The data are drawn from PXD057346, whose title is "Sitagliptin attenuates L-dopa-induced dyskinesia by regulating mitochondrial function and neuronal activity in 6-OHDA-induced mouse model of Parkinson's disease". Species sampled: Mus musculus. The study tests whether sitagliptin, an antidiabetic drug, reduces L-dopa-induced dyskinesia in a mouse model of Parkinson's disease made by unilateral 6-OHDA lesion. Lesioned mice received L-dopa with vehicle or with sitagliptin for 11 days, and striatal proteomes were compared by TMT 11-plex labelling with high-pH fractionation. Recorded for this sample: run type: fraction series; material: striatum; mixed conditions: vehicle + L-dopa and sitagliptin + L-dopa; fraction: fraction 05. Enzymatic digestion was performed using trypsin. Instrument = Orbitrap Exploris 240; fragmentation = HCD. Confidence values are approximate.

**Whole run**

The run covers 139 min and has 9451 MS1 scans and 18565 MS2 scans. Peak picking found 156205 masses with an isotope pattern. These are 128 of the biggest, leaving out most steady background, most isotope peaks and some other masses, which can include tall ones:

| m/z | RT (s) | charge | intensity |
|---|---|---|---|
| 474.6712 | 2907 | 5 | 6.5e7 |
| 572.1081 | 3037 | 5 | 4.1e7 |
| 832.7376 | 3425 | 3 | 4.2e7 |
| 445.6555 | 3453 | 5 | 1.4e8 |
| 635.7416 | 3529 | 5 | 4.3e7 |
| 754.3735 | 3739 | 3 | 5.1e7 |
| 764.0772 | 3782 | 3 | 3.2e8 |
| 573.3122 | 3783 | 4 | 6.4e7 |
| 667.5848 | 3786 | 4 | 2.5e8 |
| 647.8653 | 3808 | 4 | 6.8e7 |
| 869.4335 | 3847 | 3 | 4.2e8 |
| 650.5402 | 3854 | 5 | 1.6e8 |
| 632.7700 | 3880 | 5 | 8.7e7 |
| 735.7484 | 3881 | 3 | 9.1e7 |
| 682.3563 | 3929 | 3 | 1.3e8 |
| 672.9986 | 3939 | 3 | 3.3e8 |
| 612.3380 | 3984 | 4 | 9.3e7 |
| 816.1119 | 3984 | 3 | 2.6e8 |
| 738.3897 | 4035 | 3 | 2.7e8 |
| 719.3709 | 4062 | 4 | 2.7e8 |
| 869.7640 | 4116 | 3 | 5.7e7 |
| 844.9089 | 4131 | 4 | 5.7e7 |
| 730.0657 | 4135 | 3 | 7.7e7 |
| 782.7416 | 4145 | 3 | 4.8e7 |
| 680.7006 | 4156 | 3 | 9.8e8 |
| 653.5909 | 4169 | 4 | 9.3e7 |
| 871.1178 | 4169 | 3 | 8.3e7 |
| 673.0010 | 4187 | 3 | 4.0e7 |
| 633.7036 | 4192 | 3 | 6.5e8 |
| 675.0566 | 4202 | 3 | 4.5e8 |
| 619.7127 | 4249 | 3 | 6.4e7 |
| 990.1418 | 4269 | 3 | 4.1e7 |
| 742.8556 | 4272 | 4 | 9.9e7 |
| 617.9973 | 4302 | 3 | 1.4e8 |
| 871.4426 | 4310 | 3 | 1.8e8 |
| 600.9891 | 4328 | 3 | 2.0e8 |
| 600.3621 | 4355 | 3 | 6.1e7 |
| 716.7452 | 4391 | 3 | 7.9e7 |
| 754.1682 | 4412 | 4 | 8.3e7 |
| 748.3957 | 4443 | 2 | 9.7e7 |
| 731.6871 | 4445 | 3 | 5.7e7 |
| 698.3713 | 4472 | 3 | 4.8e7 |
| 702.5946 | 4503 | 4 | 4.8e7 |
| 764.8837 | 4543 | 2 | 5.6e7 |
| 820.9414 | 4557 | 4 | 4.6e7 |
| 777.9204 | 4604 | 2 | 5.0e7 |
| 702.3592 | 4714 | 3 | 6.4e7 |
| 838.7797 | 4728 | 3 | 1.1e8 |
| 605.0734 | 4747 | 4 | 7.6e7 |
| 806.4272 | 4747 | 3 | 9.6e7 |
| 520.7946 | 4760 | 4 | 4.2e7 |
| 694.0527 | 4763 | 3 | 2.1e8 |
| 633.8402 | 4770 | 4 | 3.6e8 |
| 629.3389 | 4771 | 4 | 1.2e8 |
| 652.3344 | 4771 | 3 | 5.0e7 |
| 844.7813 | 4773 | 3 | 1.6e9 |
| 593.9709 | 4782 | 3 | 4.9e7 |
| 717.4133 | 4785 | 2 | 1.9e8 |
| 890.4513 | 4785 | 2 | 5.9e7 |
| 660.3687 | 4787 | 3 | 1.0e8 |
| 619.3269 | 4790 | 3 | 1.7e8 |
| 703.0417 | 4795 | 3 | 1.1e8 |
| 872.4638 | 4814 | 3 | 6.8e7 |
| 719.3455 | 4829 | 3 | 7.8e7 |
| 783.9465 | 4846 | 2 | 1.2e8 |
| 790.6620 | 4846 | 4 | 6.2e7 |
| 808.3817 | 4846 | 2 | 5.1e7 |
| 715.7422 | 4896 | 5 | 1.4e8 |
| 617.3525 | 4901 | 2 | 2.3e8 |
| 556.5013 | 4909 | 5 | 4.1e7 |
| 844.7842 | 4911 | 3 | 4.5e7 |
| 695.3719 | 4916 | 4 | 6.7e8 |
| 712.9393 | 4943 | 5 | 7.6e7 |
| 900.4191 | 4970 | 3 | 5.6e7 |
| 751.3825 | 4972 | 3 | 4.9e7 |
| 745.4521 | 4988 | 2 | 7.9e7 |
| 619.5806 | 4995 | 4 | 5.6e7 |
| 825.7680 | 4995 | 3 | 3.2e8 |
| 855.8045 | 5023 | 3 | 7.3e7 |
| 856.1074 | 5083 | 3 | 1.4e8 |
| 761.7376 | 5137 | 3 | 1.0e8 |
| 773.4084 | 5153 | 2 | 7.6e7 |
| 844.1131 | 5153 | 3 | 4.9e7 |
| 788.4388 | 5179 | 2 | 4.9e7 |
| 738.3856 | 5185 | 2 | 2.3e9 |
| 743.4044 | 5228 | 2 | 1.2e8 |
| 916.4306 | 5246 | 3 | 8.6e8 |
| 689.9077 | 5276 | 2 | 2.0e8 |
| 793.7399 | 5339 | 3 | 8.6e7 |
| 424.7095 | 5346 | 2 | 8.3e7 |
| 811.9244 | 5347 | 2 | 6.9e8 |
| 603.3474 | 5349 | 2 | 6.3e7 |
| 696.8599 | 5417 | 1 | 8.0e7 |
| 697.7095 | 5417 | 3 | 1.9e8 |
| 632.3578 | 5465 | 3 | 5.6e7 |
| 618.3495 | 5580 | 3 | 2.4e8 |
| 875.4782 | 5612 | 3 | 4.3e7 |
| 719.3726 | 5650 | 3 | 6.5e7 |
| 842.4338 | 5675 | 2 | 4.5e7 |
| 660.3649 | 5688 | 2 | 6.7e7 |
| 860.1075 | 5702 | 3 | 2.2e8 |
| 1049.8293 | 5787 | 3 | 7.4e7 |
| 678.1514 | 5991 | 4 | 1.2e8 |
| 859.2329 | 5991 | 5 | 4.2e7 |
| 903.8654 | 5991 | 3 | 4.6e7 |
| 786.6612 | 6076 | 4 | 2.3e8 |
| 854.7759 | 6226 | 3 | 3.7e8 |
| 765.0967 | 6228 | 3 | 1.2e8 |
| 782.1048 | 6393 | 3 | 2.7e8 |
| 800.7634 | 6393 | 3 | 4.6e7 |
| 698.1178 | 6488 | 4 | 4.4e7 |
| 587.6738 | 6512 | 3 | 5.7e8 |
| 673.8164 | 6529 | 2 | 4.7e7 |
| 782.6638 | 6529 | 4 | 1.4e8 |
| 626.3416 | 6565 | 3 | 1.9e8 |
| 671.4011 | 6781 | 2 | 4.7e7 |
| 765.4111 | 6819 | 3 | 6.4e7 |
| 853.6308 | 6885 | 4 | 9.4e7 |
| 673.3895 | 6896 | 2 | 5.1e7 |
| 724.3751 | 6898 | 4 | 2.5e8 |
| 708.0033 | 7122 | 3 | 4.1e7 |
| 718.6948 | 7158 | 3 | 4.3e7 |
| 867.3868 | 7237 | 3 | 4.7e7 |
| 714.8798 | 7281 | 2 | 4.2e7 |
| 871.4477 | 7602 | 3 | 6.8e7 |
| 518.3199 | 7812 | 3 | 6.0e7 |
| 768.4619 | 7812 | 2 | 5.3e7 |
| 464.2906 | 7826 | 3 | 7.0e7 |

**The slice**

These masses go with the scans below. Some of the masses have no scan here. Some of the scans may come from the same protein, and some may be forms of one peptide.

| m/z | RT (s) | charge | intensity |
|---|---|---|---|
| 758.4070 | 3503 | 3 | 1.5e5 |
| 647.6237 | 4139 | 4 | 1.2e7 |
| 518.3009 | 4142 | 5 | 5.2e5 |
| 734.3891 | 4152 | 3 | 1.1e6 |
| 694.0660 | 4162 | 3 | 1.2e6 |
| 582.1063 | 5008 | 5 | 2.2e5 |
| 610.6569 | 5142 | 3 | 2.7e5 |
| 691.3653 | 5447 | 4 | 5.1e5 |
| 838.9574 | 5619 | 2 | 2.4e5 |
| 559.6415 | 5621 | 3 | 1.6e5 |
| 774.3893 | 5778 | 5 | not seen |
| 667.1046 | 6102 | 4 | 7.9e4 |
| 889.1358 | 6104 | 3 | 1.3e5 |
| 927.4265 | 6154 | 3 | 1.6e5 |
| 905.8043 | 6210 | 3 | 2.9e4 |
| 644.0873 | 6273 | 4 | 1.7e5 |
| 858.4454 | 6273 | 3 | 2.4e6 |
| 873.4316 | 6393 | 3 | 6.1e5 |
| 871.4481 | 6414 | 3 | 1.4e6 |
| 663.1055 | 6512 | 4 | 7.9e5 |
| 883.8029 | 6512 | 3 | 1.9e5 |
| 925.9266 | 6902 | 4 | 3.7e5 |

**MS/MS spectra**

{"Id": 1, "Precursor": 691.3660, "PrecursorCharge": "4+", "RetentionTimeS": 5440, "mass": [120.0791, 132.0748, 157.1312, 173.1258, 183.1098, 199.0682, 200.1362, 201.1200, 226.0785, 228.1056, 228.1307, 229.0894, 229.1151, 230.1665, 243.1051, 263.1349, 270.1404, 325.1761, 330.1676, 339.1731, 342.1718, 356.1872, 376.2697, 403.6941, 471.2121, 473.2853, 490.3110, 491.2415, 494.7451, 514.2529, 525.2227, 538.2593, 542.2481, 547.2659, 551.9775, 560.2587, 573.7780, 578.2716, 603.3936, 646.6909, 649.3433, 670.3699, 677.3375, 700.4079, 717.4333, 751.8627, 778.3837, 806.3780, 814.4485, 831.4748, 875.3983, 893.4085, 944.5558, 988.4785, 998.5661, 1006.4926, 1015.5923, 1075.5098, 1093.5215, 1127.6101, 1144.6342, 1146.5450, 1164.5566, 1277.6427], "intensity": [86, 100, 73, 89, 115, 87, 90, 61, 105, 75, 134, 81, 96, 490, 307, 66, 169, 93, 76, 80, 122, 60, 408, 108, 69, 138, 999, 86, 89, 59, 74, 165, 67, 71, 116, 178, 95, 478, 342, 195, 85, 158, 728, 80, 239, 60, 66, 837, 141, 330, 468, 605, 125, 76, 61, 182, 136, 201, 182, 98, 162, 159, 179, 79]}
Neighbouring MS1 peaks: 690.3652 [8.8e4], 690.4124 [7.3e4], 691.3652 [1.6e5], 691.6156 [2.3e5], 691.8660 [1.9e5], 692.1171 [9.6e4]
Putative IDs:
1. (tmt)-TC(cam)SVESLSAINQVEALNNLNK(tmt) 99%
Annotated peaks: 173.1258 (int SL-CO); 183.1098 (int SL-H2O); 200.1362 (int IN-CO); 201.1200 (int SL); 228.1307 (int IN); 229.0894 (int NN); 229.1151 (int VE); 230.1665 (whole tag); 243.1051 (int NQ); 342.1718 (int NQV); 356.1872 (int INQ); 376.2697 (y1); 471.2121 (int NQVE); 473.2853 (y2-NH3); 490.3110 (y2); 491.2415 (b2); 560.2587 (b3-H2O); 578.2716 (b3); 603.3936 (y3); 649.3433 (a4); 677.3375 (b4); 700.4079 (y4-NH3); 717.4333 (y4); 778.3837 (a5); 806.3780 (b5); 814.4485 (y5-NH3); 831.4748 (y5); 875.3983 (b6-H2O); 893.4085 (b6); 944.5558 (y6); 988.4785 (b7-H2O); 998.5661 (y7-NH3); 1006.4926 (b7); 1015.5923 (y7); 1075.5098 (b8-H2O); 1093.5215 (b8); 1127.6101 (y8-NH3); 1144.6342 (y8); 1146.5450 (b9-H2O); 1164.5566 (b9); 1277.6427 (b10)

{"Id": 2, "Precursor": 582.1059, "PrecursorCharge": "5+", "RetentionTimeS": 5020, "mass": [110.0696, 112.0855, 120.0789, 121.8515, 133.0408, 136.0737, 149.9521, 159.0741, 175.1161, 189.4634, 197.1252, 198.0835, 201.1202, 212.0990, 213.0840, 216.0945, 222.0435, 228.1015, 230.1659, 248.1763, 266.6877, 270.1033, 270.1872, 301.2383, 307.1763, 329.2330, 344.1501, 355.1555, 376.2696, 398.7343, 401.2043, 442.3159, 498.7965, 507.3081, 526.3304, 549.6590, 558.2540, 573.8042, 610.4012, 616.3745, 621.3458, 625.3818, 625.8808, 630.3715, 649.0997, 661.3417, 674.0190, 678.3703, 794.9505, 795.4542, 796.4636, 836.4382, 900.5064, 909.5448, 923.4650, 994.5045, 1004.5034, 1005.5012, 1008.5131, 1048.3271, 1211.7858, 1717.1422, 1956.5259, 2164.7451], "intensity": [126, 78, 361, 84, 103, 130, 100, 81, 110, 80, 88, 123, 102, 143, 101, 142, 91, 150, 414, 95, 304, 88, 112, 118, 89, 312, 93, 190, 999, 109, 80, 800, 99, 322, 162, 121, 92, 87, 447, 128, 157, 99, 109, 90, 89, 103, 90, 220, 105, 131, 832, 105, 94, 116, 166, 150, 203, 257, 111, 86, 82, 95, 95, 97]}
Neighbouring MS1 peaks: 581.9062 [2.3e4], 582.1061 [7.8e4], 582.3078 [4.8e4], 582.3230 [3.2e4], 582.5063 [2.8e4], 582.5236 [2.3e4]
Putative IDs:
1. (tmt)-VIPAADLSEQISTAGTEASGTGNMK(tmt) 35%
Annotated peaks: 159.0741 (int GT); 198.0835 (int ASG-H2O); 201.1202 (int LS); 216.0945 (int ASG); 230.1659 (whole tag); 301.2383 (a1); 329.2330 (b1); 355.1555 (int PAAD); 376.2696 (y1); 442.3159 (b2); 507.3081 (y2); 610.4012 (b4); 621.3458 (y3); 661.3417 (y4-NH3); 678.3703 (y4); 796.4636 (b6); 836.4382 (y6); 909.5448 (b7); 923.4650 (y7); 994.5045 (y8)

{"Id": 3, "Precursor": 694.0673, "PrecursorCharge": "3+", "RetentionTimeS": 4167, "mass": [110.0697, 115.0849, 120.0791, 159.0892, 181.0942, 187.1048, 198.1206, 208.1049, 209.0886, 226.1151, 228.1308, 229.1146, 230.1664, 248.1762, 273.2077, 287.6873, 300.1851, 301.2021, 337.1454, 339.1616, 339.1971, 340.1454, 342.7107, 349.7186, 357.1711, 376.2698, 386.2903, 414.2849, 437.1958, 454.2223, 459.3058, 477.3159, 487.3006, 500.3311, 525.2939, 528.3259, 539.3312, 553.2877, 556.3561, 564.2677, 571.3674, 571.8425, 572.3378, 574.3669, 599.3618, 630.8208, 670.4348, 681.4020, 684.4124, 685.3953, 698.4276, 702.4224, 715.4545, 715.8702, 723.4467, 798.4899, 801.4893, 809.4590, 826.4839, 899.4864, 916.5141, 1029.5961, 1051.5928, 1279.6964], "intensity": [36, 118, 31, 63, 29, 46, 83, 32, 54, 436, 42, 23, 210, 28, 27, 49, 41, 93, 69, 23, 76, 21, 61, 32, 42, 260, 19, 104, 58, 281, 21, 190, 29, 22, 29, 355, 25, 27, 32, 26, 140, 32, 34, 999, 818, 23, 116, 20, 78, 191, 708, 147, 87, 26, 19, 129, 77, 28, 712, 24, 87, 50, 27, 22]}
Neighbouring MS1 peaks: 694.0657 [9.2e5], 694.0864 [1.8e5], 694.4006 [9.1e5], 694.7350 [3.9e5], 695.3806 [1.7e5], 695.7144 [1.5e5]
Putative IDs:
1. (tmt)-ALNAVQPQLDVQPTK(tmt) 99%
Annotated peaks: 198.1206 (int QP-CO); 226.1151 (int QP); 228.1308 (int LN); 229.1146 (int LD); 230.1664 (whole tag); 273.2077 (a1); 287.6873 (y3(2+)); 301.2021 (b1); 339.1971 (int PQL); 342.7107 (y4-H2O(2+)); 357.1711 (int QLD); 376.2698 (y1); 386.2903 (a2); 414.2849 (b2); 454.2223 (int PQLD); 459.3058 (y2-H2O); 477.3159 (y2); 500.3311 (a3); 528.3259 (b3); 553.2877 (int PQLDV); 556.3561 (y3-H2O); 571.3674 (a4); 574.3669 (y3); 599.3618 (b4); 670.4348 (a5); 681.4020 (b5-NH3); 684.4124 (y4-H2O); 685.3953 (y4-NH3); 698.4276 (b5); 702.4224 (y4); 798.4899 (a6); 801.4893 (y5); 809.4590 (b6-NH3); 826.4839 (b6); 899.4864 (y6-NH3); 916.5141 (y6); 1029.5961 (y7); 1051.5928 (b8); 1279.6964 (b10)

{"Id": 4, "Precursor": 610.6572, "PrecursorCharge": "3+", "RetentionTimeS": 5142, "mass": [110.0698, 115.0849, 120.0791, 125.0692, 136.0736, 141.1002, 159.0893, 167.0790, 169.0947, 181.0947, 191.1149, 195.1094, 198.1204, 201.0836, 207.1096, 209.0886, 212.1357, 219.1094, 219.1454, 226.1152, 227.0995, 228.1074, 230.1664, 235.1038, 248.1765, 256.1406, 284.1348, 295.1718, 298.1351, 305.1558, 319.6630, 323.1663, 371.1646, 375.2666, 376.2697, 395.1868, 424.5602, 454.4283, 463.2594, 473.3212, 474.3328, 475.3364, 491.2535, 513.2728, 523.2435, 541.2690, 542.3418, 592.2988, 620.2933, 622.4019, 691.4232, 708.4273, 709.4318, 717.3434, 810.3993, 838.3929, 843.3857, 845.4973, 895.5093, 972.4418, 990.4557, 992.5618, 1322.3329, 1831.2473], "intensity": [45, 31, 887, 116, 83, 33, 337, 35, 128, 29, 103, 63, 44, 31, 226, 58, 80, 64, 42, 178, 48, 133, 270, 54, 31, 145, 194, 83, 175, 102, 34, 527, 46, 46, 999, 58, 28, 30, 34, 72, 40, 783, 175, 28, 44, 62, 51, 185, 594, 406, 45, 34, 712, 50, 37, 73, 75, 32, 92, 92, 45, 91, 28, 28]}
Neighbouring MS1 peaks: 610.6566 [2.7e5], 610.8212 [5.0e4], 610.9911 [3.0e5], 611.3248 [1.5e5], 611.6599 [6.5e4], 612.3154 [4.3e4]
Putative IDs:
1. FAPPQPAEPWSFVK(tmt) 99%
Annotated peaks: 120.0791 (immonium F); 141.1002 (int AP-CO); 159.0893 (immonium W); 169.0947 (int AP); 191.1149 (a2); 195.1094 (int PP); 198.1204 (int PQ-CO); 201.0836 (int AE); 207.1096 (int SF-CO); 209.0886 (int EP-H2O); 219.1094 (b2); 226.1152 (int PQ); 227.0995 (int EP); 230.1664 (whole tag); 235.1038 (int SF); 256.1406 (int PW-CO); 284.1348 (int PW); 298.1351 (int PAE); 323.1663 (int PPQ); 371.1646 (int PWS); 376.2697 (y1); 395.1868 (int PAEP); 475.3364 (y2); 491.2535 (int PPQPA); 513.2728 (a5); 523.2435 (int PQPAE); 541.2690 (b5); 620.2933 (int PPQPAE); 622.4019 (y3); 691.4232 (y4-H2O); 709.4318 (y4); 810.3993 (a8); 838.3929 (b8); 895.5093 (y5); 992.5618 (y6)

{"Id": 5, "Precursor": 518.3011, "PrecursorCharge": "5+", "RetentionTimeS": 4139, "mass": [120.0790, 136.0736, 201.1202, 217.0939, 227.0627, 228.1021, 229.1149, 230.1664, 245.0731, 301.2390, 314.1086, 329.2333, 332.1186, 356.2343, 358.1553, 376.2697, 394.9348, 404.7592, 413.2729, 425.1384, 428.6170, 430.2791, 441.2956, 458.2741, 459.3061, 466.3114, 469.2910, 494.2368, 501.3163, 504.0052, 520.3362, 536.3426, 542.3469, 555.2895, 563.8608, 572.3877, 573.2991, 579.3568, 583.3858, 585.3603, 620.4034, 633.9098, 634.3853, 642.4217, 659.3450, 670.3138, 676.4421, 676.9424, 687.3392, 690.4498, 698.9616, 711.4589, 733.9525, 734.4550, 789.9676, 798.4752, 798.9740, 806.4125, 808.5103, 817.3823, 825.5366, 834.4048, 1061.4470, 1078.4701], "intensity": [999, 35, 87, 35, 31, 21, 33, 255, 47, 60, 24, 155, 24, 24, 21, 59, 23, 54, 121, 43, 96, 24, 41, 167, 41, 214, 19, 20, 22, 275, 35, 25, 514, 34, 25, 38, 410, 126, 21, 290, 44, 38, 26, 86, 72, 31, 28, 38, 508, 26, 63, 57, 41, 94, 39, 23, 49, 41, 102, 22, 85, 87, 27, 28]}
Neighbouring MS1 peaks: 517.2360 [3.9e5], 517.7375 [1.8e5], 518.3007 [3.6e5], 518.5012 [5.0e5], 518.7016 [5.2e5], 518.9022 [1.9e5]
Putative IDs:
1. (tmt)-VEDNFEDIITK(tmt)PPVRK(tmt) 99%
Annotated peaks: 120.0790 (immonium F); 201.1202 (int DI-CO); 227.0627 (int ED-H2O); 229.1149 (int DI); 230.1664 (whole tag); 245.0731 (int ED); 301.2390 (a1); 329.2333 (b1); 356.2343 (y4-NH3(2+)); 358.1553 (int EDI); 376.2697 (y1); 394.9348 (y6(3+)); 404.7592 (y5-NH3(2+)); 413.2729 (y5(2+)); 428.6170 (y7(3+)); 430.2791 (a2); 441.2956 (int TK(tmt)-H2O); 458.2741 (b2); 459.3061 (int TK(tmt)); 466.3114 (y8(3+)); 504.0052 (y9(3+)); 542.3469 (y10(3+)); 555.2895 (b3-H2O); 572.3877 (int ITK(tmt)); 573.2991 (b3); 583.3858 (y6-NH3(2+)); 585.3603 (y11(3+)); 633.9098 (y7-NH3(2+)); 634.3853 (y12(3+)); 642.4217 (y7(2+)); 659.3450 (a4); 670.3138 (b4-NH3); 687.3392 (b4); 690.4498 (y8-NH3(2+)); 698.9616 (y8(2+)); 711.4589 (y4-NH3); 806.4125 (a5); 808.5103 (y5-NH3); 817.3823 (b5-NH3); 825.5366 (y5); 834.4048 (b5); 1061.4470 (b7-NH3); 1078.4701 (b7)

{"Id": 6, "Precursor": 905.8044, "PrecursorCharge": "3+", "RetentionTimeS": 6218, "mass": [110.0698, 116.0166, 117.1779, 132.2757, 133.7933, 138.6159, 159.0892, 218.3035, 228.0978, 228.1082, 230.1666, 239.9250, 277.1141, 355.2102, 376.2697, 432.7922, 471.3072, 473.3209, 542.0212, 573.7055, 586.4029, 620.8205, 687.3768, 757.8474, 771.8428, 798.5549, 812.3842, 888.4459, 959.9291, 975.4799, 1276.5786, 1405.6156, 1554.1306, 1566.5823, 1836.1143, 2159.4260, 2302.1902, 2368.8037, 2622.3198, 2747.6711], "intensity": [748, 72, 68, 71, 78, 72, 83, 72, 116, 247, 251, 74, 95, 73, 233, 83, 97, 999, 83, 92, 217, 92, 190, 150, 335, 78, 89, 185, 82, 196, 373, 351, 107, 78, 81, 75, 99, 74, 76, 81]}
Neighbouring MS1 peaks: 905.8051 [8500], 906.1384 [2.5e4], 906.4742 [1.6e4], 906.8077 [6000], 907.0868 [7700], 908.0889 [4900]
Putative IDs:
1. (tmt)-LQTDSNSWDEHVFELVLPK(tmt) 99%
Annotated peaks: 110.0698 (immonium H); 159.0892 (immonium W); 230.1666 (whole tag); 277.1141 (int FE); 376.2697 (y1); 471.3072 (b2); 473.3209 (y2); 586.4029 (y3); 687.3768 (b4); 771.8428 (b11(2+)); 798.5549 (y5); 888.4459 (b6); 975.4799 (b7); 1276.5786 (b9); 1405.6156 (b10)

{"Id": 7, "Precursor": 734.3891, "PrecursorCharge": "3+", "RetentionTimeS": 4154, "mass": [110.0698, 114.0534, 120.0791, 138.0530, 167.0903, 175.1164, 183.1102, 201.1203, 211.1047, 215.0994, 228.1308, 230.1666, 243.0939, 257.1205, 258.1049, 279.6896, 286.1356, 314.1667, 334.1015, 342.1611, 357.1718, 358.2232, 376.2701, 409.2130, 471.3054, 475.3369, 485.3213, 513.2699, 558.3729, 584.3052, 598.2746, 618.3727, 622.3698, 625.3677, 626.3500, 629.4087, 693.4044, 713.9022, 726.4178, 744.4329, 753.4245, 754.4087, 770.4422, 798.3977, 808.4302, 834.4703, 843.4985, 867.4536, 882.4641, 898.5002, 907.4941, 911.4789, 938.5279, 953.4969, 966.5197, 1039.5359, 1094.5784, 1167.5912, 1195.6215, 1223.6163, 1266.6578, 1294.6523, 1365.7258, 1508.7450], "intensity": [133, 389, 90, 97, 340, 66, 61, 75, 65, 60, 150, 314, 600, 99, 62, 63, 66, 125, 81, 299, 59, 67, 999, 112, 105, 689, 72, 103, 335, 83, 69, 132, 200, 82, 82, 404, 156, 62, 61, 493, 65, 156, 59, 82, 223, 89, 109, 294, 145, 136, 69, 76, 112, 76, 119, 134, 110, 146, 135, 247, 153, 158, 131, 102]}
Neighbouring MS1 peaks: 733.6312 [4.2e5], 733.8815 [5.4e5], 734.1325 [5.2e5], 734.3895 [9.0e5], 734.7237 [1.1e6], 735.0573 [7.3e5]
Putative IDs:
1. (ac)-AEVQQLRVQEAVDAM(ox)VK(tmt) 99%
Annotated peaks: 114.0534 (b1); 215.0994 (a2); 228.1308 (int VQ); 230.1666 (whole tag); 243.0939 (b2); 257.1205 (int QQ); 258.1049 (int QE); 286.1356 (int AVD); 314.1667 (a3); 334.1015 (int DAM(ox)); 342.1611 (b3); 357.1718 (int EVQ); 376.2701 (y1); 475.3369 (y2); 513.2699 (int RVQE); 558.3729 (y3-CH4SO); 598.2746 (b5); 622.3698 (y3); 629.4087 (y4-CH4SO); 693.4044 (y4); 744.4329 (y5-CH4SO); 808.4302 (y5); 843.4985 (y6-CH4SO); 867.4536 (b7); 907.4941 (y6); 938.5279 (a8); 966.5197 (b8); 1094.5784 (b9); 1195.6215 (a10); 1223.6163 (b10); 1266.6578 (a11); 1294.6523 (b11); 1508.7450 (b13)

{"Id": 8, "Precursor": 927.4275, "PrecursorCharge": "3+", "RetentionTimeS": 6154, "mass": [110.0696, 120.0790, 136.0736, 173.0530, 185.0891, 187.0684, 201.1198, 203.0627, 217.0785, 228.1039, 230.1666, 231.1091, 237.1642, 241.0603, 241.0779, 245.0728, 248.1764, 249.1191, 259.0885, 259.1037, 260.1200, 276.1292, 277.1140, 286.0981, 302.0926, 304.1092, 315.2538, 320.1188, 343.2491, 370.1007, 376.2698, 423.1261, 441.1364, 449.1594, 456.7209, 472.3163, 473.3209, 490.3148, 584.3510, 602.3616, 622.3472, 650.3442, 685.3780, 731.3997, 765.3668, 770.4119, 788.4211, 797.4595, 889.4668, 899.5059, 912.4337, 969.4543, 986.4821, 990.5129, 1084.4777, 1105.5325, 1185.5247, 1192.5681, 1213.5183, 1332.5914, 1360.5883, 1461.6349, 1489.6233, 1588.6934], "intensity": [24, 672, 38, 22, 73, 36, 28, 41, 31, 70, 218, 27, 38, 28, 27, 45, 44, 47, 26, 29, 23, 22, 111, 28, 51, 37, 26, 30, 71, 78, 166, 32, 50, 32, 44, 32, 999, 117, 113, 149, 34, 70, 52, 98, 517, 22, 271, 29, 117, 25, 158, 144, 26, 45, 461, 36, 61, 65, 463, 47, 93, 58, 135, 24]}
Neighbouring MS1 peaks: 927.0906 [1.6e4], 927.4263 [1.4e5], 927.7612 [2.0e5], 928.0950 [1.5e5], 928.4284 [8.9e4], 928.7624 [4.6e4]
Putative IDs:
1. (tmt)-LFC(cam)DFGDEFEVSDTTGEEPK(tmt) 99%
Annotated peaks: 120.0790 (immonium F); 173.0530 (int GD); 187.0684 (int GE); 203.0627 (int SD); 217.0785 (int DT); 230.1666 (whole tag); 237.1642 (y2(2+)); 241.0779 (int EE-H2O); 245.0728 (int DE); 249.1191 (int EF-CO); 259.0885 (int EE); 259.1037 (int EF-H2O); 260.1200 (int TTG); 277.1140 (int EF); 286.0981 (int SDT-H2O); 302.0926 (int GDE); 304.1092 (int SDT); 315.2538 (a1); 320.1188 (int DFG); 343.2491 (b1); 376.2698 (y1); 423.1261 (int FC(cam)D); 449.1594 (int FGDE); 473.3209 (y2); 490.3148 (b2); 584.3510 (y3-H2O); 602.3616 (y3); 622.3472 (a3); 650.3442 (b3); 731.3997 (y4); 765.3668 (b4); 770.4119 (y5-H2O); 788.4211 (y5); 889.4668 (y6); 912.4337 (b5); 969.4543 (b6); 990.5129 (y7); 1084.4777 (b7); 1105.5325 (y8); 1185.5247 (a8); 1192.5681 (y9); 1213.5183 (b8); 1332.5914 (a9); 1360.5883 (b9); 1461.6349 (a10); 1489.6233 (b10); 1588.6934 (b11)

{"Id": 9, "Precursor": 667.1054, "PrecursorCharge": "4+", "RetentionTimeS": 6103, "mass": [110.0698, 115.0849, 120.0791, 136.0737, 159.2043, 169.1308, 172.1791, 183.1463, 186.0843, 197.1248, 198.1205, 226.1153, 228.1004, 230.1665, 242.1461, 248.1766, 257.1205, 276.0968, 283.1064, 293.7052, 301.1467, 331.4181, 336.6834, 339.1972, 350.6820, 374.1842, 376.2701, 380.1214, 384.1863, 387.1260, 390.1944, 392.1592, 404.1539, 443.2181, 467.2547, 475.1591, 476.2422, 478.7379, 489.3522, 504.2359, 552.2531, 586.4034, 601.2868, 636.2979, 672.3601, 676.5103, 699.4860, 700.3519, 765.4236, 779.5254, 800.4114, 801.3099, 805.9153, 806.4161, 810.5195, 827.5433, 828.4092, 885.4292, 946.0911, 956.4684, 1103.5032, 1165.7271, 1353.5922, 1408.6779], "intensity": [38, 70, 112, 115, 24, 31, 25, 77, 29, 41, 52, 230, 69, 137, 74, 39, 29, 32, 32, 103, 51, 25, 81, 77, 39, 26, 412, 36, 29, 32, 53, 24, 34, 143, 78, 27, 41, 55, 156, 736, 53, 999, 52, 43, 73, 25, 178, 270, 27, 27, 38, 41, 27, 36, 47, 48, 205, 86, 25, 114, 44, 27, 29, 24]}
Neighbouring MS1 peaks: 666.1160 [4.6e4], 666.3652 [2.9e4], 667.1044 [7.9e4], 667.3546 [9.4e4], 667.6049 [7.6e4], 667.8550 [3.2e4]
Putative IDs:
1. (tmt)-C(cam)NPVQGAM(ox)YSFPQIQLPLK(tmt) 99%
Annotated peaks: 120.0791 (immonium F); 136.0737 (immonium Y); 169.1308 (int PV-CO); 186.0843 (int QG); 197.1248 (int PV); 198.1205 (int PQ-CO); 226.1153 (int PQ); 230.1665 (whole tag); 242.1461 (int QI); 257.1205 (int QGA); 276.0968 (int GAM(ox)); 293.7052 (y3(2+)); 339.1972 (int PQI); 376.2701 (y1); 390.1944 (b1); 404.1539 (int QGAM(ox)); 467.2547 (int PQIQ); 476.2422 (a2); 489.3522 (y2); 504.2359 (b2); 586.4034 (y3); 601.2868 (b3); 672.3601 (a4); 699.4860 (y4); 700.3519 (b4); 800.4114 (a5); 810.5195 (y5-NH3); 827.5433 (y5); 828.4092 (b5); 885.4292 (b6); 956.4684 (b7); 1103.5032 (b8); 1165.7271 (y8); 1353.5922 (b10)

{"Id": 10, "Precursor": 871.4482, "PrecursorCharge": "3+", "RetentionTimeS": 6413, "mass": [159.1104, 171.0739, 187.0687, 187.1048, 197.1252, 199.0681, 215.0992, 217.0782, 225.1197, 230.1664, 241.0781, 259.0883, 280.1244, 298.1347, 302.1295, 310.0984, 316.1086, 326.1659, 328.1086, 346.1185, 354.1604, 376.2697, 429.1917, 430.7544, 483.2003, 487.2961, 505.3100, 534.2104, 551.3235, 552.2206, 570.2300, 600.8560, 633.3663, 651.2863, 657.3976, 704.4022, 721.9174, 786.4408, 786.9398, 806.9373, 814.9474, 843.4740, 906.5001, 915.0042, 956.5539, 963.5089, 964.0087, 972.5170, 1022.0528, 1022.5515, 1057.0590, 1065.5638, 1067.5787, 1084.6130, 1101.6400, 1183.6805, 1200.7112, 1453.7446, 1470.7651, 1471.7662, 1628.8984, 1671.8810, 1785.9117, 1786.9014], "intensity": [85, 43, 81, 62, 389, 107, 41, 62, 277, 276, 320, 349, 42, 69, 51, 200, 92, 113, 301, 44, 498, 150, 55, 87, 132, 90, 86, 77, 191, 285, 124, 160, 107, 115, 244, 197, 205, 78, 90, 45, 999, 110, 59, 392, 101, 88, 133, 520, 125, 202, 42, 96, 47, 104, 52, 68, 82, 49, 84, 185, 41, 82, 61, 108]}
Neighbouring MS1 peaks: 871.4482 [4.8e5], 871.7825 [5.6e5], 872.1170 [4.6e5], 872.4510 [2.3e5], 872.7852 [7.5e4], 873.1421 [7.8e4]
Putative IDs: none found

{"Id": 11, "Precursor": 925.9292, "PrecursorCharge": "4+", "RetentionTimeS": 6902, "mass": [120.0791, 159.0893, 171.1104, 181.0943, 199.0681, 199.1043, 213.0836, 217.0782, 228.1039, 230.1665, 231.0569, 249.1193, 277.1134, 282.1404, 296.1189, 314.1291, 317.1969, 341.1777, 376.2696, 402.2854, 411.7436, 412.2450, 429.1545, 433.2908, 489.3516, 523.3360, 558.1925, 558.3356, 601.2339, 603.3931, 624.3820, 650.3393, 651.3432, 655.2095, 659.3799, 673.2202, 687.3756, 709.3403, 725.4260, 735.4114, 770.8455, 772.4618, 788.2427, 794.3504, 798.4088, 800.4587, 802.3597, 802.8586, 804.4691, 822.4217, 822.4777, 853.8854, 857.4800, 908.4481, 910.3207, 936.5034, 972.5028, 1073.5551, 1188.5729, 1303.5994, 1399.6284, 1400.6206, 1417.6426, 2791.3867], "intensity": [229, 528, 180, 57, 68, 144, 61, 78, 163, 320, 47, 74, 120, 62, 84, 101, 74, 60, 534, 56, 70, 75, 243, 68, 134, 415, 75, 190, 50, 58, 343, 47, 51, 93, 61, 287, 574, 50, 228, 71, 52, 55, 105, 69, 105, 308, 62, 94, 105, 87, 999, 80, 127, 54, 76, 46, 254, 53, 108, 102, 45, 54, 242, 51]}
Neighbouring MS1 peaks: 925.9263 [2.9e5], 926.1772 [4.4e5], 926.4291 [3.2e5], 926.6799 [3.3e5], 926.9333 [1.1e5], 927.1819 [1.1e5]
Putative IDs:
1. (tmt)-SLQEIGDTDDNWFEVDPTDDEDLPTTFK(tmt) 99%
Annotated peaks: 120.0791 (immonium F); 159.0893 (immonium W); 171.1104 (int IG); 181.0943 (int PT-H2O); 199.0681 (int DT-H2O); 199.1043 (int PT); 213.0836 (int DP); 217.0782 (int DT); 230.1665 (whole tag); 231.0569 (int DD); 249.1193 (int TF); 277.1134 (int FE); 296.1189 (int DPT-H2O); 314.1291 (int DPT); 317.1969 (b1); 376.2696 (y1); 402.2854 (a2); 411.7436 (y5(2+)); 429.1545 (int DPTD); 523.3360 (y2); 558.1925 (int PTDDE); 558.3356 (b3); 624.3820 (y3); 659.3799 (a4); 673.2202 (int PTDDED); 687.3756 (b4); 725.4260 (y4); 772.4618 (a5); 800.4587 (b5); 804.4691 (y5-H2O); 822.4777 (y5); 857.4800 (b6); 972.5028 (b7); 1073.5551 (b8); 1188.5729 (b9); 1303.5994 (b10); 1399.6284 (b11-H2O); 1400.6206 (b11-NH3); 1417.6426 (b11)

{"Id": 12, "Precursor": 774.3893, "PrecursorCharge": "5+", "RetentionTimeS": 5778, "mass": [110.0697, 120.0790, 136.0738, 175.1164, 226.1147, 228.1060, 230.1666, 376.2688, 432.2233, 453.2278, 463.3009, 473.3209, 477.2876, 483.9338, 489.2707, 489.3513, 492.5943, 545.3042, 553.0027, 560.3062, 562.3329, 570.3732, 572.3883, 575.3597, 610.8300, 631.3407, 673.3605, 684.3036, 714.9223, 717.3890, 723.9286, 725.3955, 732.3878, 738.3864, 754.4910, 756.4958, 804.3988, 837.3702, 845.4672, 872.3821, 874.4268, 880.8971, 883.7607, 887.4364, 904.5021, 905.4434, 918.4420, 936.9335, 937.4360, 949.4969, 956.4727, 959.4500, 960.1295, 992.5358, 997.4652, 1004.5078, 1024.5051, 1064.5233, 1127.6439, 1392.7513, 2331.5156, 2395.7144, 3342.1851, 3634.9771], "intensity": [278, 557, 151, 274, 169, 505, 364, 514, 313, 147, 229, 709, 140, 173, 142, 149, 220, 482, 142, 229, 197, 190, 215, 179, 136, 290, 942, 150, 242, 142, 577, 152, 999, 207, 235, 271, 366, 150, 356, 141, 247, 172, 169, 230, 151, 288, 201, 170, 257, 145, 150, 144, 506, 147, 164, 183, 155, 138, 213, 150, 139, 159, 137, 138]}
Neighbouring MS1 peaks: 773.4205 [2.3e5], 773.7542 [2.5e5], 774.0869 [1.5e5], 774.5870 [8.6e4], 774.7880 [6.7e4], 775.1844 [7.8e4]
Putative IDs:
1. (tmt)-SDLQMTVLSFEK(tmt)DDDRN(deam)GHIDFITAASNLR 45%
2. (tmt)-SDLQMTVLSFEK(tmt)DDDRNGHIDFITAASNLR selected as M+1 40%
Annotated peaks for the leading candidate: 110.0697 (immonium H); 120.0790 (immonium F); 175.1164 (y1); 230.1666 (whole tag); 432.2233 (b2); 489.2707 (y4); 545.3042 (b3); 560.3062 (y5); 610.8300 (y11(2+)); 631.3407 (y6); 673.3605 (b4); 732.3878 (y7); 804.3988 (b5); 845.4672 (y8); 887.4364 (b6-H2O); 905.4434 (b6); 959.4500 (b21(3+)); 992.5358 (y9); 1004.5078 (b7)

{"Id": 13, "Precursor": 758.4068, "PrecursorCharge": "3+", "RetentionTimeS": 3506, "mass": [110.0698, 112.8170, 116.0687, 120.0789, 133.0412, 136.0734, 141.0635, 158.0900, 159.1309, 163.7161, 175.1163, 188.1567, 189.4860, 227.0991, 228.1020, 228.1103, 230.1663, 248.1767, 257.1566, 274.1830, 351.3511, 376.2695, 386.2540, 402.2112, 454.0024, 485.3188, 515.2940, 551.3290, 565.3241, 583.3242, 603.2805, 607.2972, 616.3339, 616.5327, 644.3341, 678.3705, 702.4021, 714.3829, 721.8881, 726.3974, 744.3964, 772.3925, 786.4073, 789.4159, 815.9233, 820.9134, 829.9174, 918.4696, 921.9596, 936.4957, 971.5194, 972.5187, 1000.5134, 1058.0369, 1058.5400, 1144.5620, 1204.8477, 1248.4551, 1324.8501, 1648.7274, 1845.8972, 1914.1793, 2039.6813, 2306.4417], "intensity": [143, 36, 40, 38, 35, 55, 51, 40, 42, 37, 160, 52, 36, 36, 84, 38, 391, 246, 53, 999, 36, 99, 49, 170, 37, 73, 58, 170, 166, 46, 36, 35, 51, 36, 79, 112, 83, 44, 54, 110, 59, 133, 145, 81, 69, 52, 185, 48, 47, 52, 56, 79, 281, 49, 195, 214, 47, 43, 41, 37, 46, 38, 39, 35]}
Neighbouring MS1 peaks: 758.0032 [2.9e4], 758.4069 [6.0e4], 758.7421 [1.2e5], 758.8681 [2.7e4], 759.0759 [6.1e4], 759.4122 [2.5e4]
Putative IDs:
1. (tmt)-GDIEQK(tmt)PESESILDVR 99%
Annotated peaks: 158.0900 (y1-NH3); 175.1163 (y1); 227.0991 (int PE); 230.1663 (whole tag); 257.1566 (y2-NH3); 274.1830 (y2); 402.2112 (b2); 515.2940 (b3); 565.3241 (b6(2+)); 644.3341 (b4); 678.3705 (b8(2+)); 702.4021 (y6); 721.8881 (b9(2+)); 744.3964 (a5); 772.3925 (b5); 786.4073 (b10(2+)); 820.9134 (b11-H2O(2+)); 829.9174 (b11(2+)); 918.4696 (y8); 936.4957 (y14(2+)); 1000.5134 (b14(2+)); 1144.5620 (y10)

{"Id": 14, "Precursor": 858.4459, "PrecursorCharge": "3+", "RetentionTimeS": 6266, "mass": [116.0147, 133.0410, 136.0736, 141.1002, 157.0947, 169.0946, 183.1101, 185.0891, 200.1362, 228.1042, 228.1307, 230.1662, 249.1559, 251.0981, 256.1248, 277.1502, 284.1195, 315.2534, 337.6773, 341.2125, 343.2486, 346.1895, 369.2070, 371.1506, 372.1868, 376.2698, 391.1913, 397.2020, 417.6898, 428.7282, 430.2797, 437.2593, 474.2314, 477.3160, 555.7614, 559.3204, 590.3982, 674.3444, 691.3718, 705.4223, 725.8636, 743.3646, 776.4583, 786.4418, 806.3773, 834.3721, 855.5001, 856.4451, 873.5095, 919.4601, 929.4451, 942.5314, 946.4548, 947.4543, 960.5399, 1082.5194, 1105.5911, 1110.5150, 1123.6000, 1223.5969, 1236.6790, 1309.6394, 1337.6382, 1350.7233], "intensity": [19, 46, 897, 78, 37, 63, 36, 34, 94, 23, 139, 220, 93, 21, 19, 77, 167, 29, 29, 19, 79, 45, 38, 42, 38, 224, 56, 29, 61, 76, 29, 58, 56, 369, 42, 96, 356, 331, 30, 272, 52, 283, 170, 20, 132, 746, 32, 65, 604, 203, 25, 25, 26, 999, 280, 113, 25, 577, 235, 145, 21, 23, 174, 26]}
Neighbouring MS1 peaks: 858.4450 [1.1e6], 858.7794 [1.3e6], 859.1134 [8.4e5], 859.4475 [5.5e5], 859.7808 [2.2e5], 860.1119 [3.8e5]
Putative IDs:
1. (tmt)-ISEDC(cam)LYLNIYSPADLTK(tmt) 99%
Annotated peaks: 133.0410 (immonium C(cam)); 136.0736 (immonium Y); 141.1002 (int PA-CO); 157.0947 (int SP-CO); 169.0946 (int PA); 185.0891 (int SP); 200.1362 (int LN-CO); 228.1307 (int LN); 230.1662 (whole tag); 249.1559 (int LY-CO); 251.0981 (int YS); 256.1248 (int SPA); 277.1502 (int LY); 284.1195 (int PAD); 315.2534 (a1); 341.2125 (int LNI); 343.2486 (b1); 371.1506 (int SPAD); 376.2698 (y1); 391.1913 (int YLN); 397.2020 (int PADL); 430.2797 (b2); 437.2593 (y6(2+)); 477.3160 (y2); 559.3204 (b3); 590.3982 (y3); 674.3444 (b4); 705.4223 (y4); 776.4583 (y5); 806.3773 (a5); 834.3721 (b5); 855.5001 (y6-H2O); 873.5095 (y6); 919.4601 (a6); 929.4451 (b6-H2O); 942.5314 (y7-H2O); 947.4543 (b6); 960.5399 (y7); 1082.5194 (a7); 1105.5911 (y8-H2O); 1110.5150 (b7); 1123.6000 (y8); 1223.5969 (b8); 1236.6790 (y9); 1309.6394 (a9); 1337.6382 (b9); 1350.7233 (y10)

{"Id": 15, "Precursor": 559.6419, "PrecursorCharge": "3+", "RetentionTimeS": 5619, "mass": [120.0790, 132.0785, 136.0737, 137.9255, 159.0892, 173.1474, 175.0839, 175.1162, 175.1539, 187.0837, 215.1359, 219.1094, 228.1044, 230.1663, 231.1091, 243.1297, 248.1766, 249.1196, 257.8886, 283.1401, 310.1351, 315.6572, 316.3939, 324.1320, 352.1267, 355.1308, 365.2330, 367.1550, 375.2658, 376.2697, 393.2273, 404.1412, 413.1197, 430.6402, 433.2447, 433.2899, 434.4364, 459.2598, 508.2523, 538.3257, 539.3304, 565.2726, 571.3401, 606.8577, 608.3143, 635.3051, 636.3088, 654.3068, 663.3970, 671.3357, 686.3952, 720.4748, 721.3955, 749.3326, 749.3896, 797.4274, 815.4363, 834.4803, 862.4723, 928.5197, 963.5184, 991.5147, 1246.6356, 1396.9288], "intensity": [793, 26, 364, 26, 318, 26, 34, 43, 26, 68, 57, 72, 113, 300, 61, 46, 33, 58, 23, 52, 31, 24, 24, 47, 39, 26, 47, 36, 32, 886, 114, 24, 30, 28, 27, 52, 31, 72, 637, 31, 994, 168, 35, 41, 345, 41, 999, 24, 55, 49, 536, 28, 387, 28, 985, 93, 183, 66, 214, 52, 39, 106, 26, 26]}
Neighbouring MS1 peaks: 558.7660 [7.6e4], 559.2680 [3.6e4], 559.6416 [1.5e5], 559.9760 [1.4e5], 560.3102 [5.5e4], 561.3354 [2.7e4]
Putative IDs:
1. (tmt)-YN(deam)GALLEFYK(tmt) 99%
Annotated peaks: 120.0790 (immonium F); 136.0737 (immonium Y); 215.1359 (int LE-CO); 230.1663 (whole tag); 243.1297 (int LE); 365.2330 (a1); 376.2697 (y1); 393.2273 (b1); 508.2523 (b2); 539.3304 (y2); 565.2726 (b3); 608.3143 (a4); 636.3088 (b4); 686.3952 (y3); 721.3955 (a5); 749.3896 (b5); 797.4274 (y4-H2O); 815.4363 (y4); 834.4803 (a6); 862.4723 (b6); 928.5197 (y5); 963.5184 (a7); 991.5147 (b7)

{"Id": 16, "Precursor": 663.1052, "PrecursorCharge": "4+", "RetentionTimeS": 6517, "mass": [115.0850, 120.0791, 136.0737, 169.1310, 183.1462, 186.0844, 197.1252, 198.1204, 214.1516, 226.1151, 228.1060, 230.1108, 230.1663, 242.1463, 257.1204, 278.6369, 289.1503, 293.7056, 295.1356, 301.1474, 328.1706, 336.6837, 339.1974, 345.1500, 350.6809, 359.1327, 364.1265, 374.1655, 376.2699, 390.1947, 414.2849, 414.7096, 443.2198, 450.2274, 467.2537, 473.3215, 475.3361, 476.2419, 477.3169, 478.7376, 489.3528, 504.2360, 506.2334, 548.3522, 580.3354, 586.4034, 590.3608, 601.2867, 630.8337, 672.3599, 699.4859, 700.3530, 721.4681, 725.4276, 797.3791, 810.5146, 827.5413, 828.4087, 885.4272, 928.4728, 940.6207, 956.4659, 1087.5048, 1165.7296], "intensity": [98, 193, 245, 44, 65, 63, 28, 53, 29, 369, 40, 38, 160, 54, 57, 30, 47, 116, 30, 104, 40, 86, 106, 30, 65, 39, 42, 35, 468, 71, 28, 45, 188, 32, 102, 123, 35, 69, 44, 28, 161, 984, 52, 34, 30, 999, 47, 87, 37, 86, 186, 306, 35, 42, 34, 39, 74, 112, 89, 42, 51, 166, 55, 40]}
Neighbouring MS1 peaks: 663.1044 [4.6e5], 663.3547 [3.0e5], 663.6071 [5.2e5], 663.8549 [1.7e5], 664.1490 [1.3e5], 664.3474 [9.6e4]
Relative to scan 9, the neutral mass is about 16.00 Da lighter. The peaks in common include that scan's b7, y1, y2, y3, y3(2+), y4, y5 and y8. Moved by the same mass: that scan's b8 to 1087.5048.
Putative IDs:
1. (tmt)-C(cam)NPVQGAMYSFPQIQLPLK(tmt) 99%
Annotated peaks: 120.0791 (immonium F); 136.0737 (immonium Y); 169.1310 (int PV-CO); 186.0844 (int QG); 197.1252 (int PV); 198.1204 (int PQ-CO); 214.1516 (int QI-CO); 226.1151 (int PQ); 230.1663 (whole tag); 242.1463 (int QI); 257.1204 (int QGA); 293.7056 (y3(2+)); 339.1974 (int PQI); 376.2699 (y1); 390.1947 (b1); 467.2537 (int PQIQ); 476.2419 (a2); 489.3528 (y2); 504.2360 (b2); 580.3354 (int PQIQL); 586.4034 (y3); 601.2867 (b3); 672.3599 (a4); 699.4859 (y4); 700.3530 (b4); 810.5146 (y5-NH3); 827.5413 (y5); 828.4087 (b5); 885.4272 (b6); 928.4728 (a7); 940.6207 (y6); 956.4659 (b7); 1087.5048 (b8); 1165.7296 (y8)

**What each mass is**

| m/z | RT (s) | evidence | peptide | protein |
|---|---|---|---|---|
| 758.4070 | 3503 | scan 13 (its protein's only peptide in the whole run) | (tmt)-GDIEQK(tmt)PESESILDVR | Herc1 (rests on one peptide) |
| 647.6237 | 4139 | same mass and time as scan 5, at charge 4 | (tmt)-VEDNFEDIITK(tmt)PPVRK(tmt) | Dync1li1 |
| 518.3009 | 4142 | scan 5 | (tmt)-VEDNFEDIITK(tmt)PPVRK(tmt) | Dync1li1 |
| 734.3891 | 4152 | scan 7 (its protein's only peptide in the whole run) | (ac)-AEVQQLRVQEAVDAM(ox)VK(tmt) | Fam136a (rests on one peptide) |
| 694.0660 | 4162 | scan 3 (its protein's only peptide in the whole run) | (tmt)-ALNAVQPQLDVQPTK(tmt) | Lipt1 (rests on one peptide) |
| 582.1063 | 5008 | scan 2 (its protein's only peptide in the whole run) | (tmt)-VIPAADLSEQISTAGTEASGTGNMK(tmt) (only a guess) | Pygm, if the peptide is right (rests on one peptide) |
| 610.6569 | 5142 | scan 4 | FAPPQPAEPWSFVK(tmt) | Ces1c (or a close relative) |
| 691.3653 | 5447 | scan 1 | (tmt)-TC(cam)SVESLSAINQVEALNNLNK(tmt) | Birc6 |
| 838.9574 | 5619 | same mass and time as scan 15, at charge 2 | (tmt)-YN(deam)GALLEFYK(tmt) | Dzip3 |
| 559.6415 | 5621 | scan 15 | (tmt)-YN(deam)GALLEFYK(tmt) | Dzip3 |
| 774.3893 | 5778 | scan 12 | (tmt)-SDLQMTVLSFEK(tmt)DDDRN(deam)GHIDFITAASNLR (uncertain) | Uba6 |
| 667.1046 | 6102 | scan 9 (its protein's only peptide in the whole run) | (tmt)-C(cam)NPVQGAM(ox)YSFPQIQLPLK(tmt) | Gpt (rests on one peptide) |
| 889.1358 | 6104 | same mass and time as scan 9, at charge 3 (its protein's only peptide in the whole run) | (tmt)-C(cam)NPVQGAM(ox)YSFPQIQLPLK(tmt) | Gpt (rests on one peptide) |
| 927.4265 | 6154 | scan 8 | (tmt)-LFC(cam)DFGDEFEVSDTTGEEPK(tmt) | Uba6 |
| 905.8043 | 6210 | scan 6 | (tmt)-LQTDSNSWDEHVFELVLPK(tmt) | Birc6 |
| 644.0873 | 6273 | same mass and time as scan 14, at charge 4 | (tmt)-ISEDC(cam)LYLNIYSPADLTK(tmt) | Ces1c |
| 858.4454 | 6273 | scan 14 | (tmt)-ISEDC(cam)LYLNIYSPADLTK(tmt) | Ces1c |
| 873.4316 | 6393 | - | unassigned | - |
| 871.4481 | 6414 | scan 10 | unassigned | - |
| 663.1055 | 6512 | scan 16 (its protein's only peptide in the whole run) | (tmt)-C(cam)NPVQGAMYSFPQIQLPLK(tmt) | Gpt (rests on one peptide) |
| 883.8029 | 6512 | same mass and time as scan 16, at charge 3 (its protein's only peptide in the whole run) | (tmt)-C(cam)NPVQGAMYSFPQIQLPLK(tmt) | Gpt (rests on one peptide) |
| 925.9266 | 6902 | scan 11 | (tmt)-SLQEIGDTDDNWFEVDPTDDEDLPTTFK(tmt) | Dzip3 |

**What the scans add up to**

- Scans 1 and 6: 2 peptides of Dual E2 ubiquitin-conjugating enzyme/E3 ubiquitin-protein ligase BIRC6 (Birc6, O88738). These scans cover residues 754-774 and 1083-1101 of its 4882 residues.
- Scans 4 and 14: 2 peptides of Carboxylesterase 1C (Ces1c, P23953). These scans cover residues 65-78 and 112-129 of its 554 residues. 1 of the peptides could also come from a close relative.
- Scans 8 and 12: 2 peptides of Ubiquitin-like modifier-activating enzyme 6 (Uba6, Q8C7R4). These scans cover residues 195-214 and 840-869 of its 1053 residues.
- Scans 11 and 15: 2 peptides of E3 ubiquitin-protein ligase DZIP3 (Dzip3, Q7TPV2). These scans cover residues 196-233 of its 1204 residues.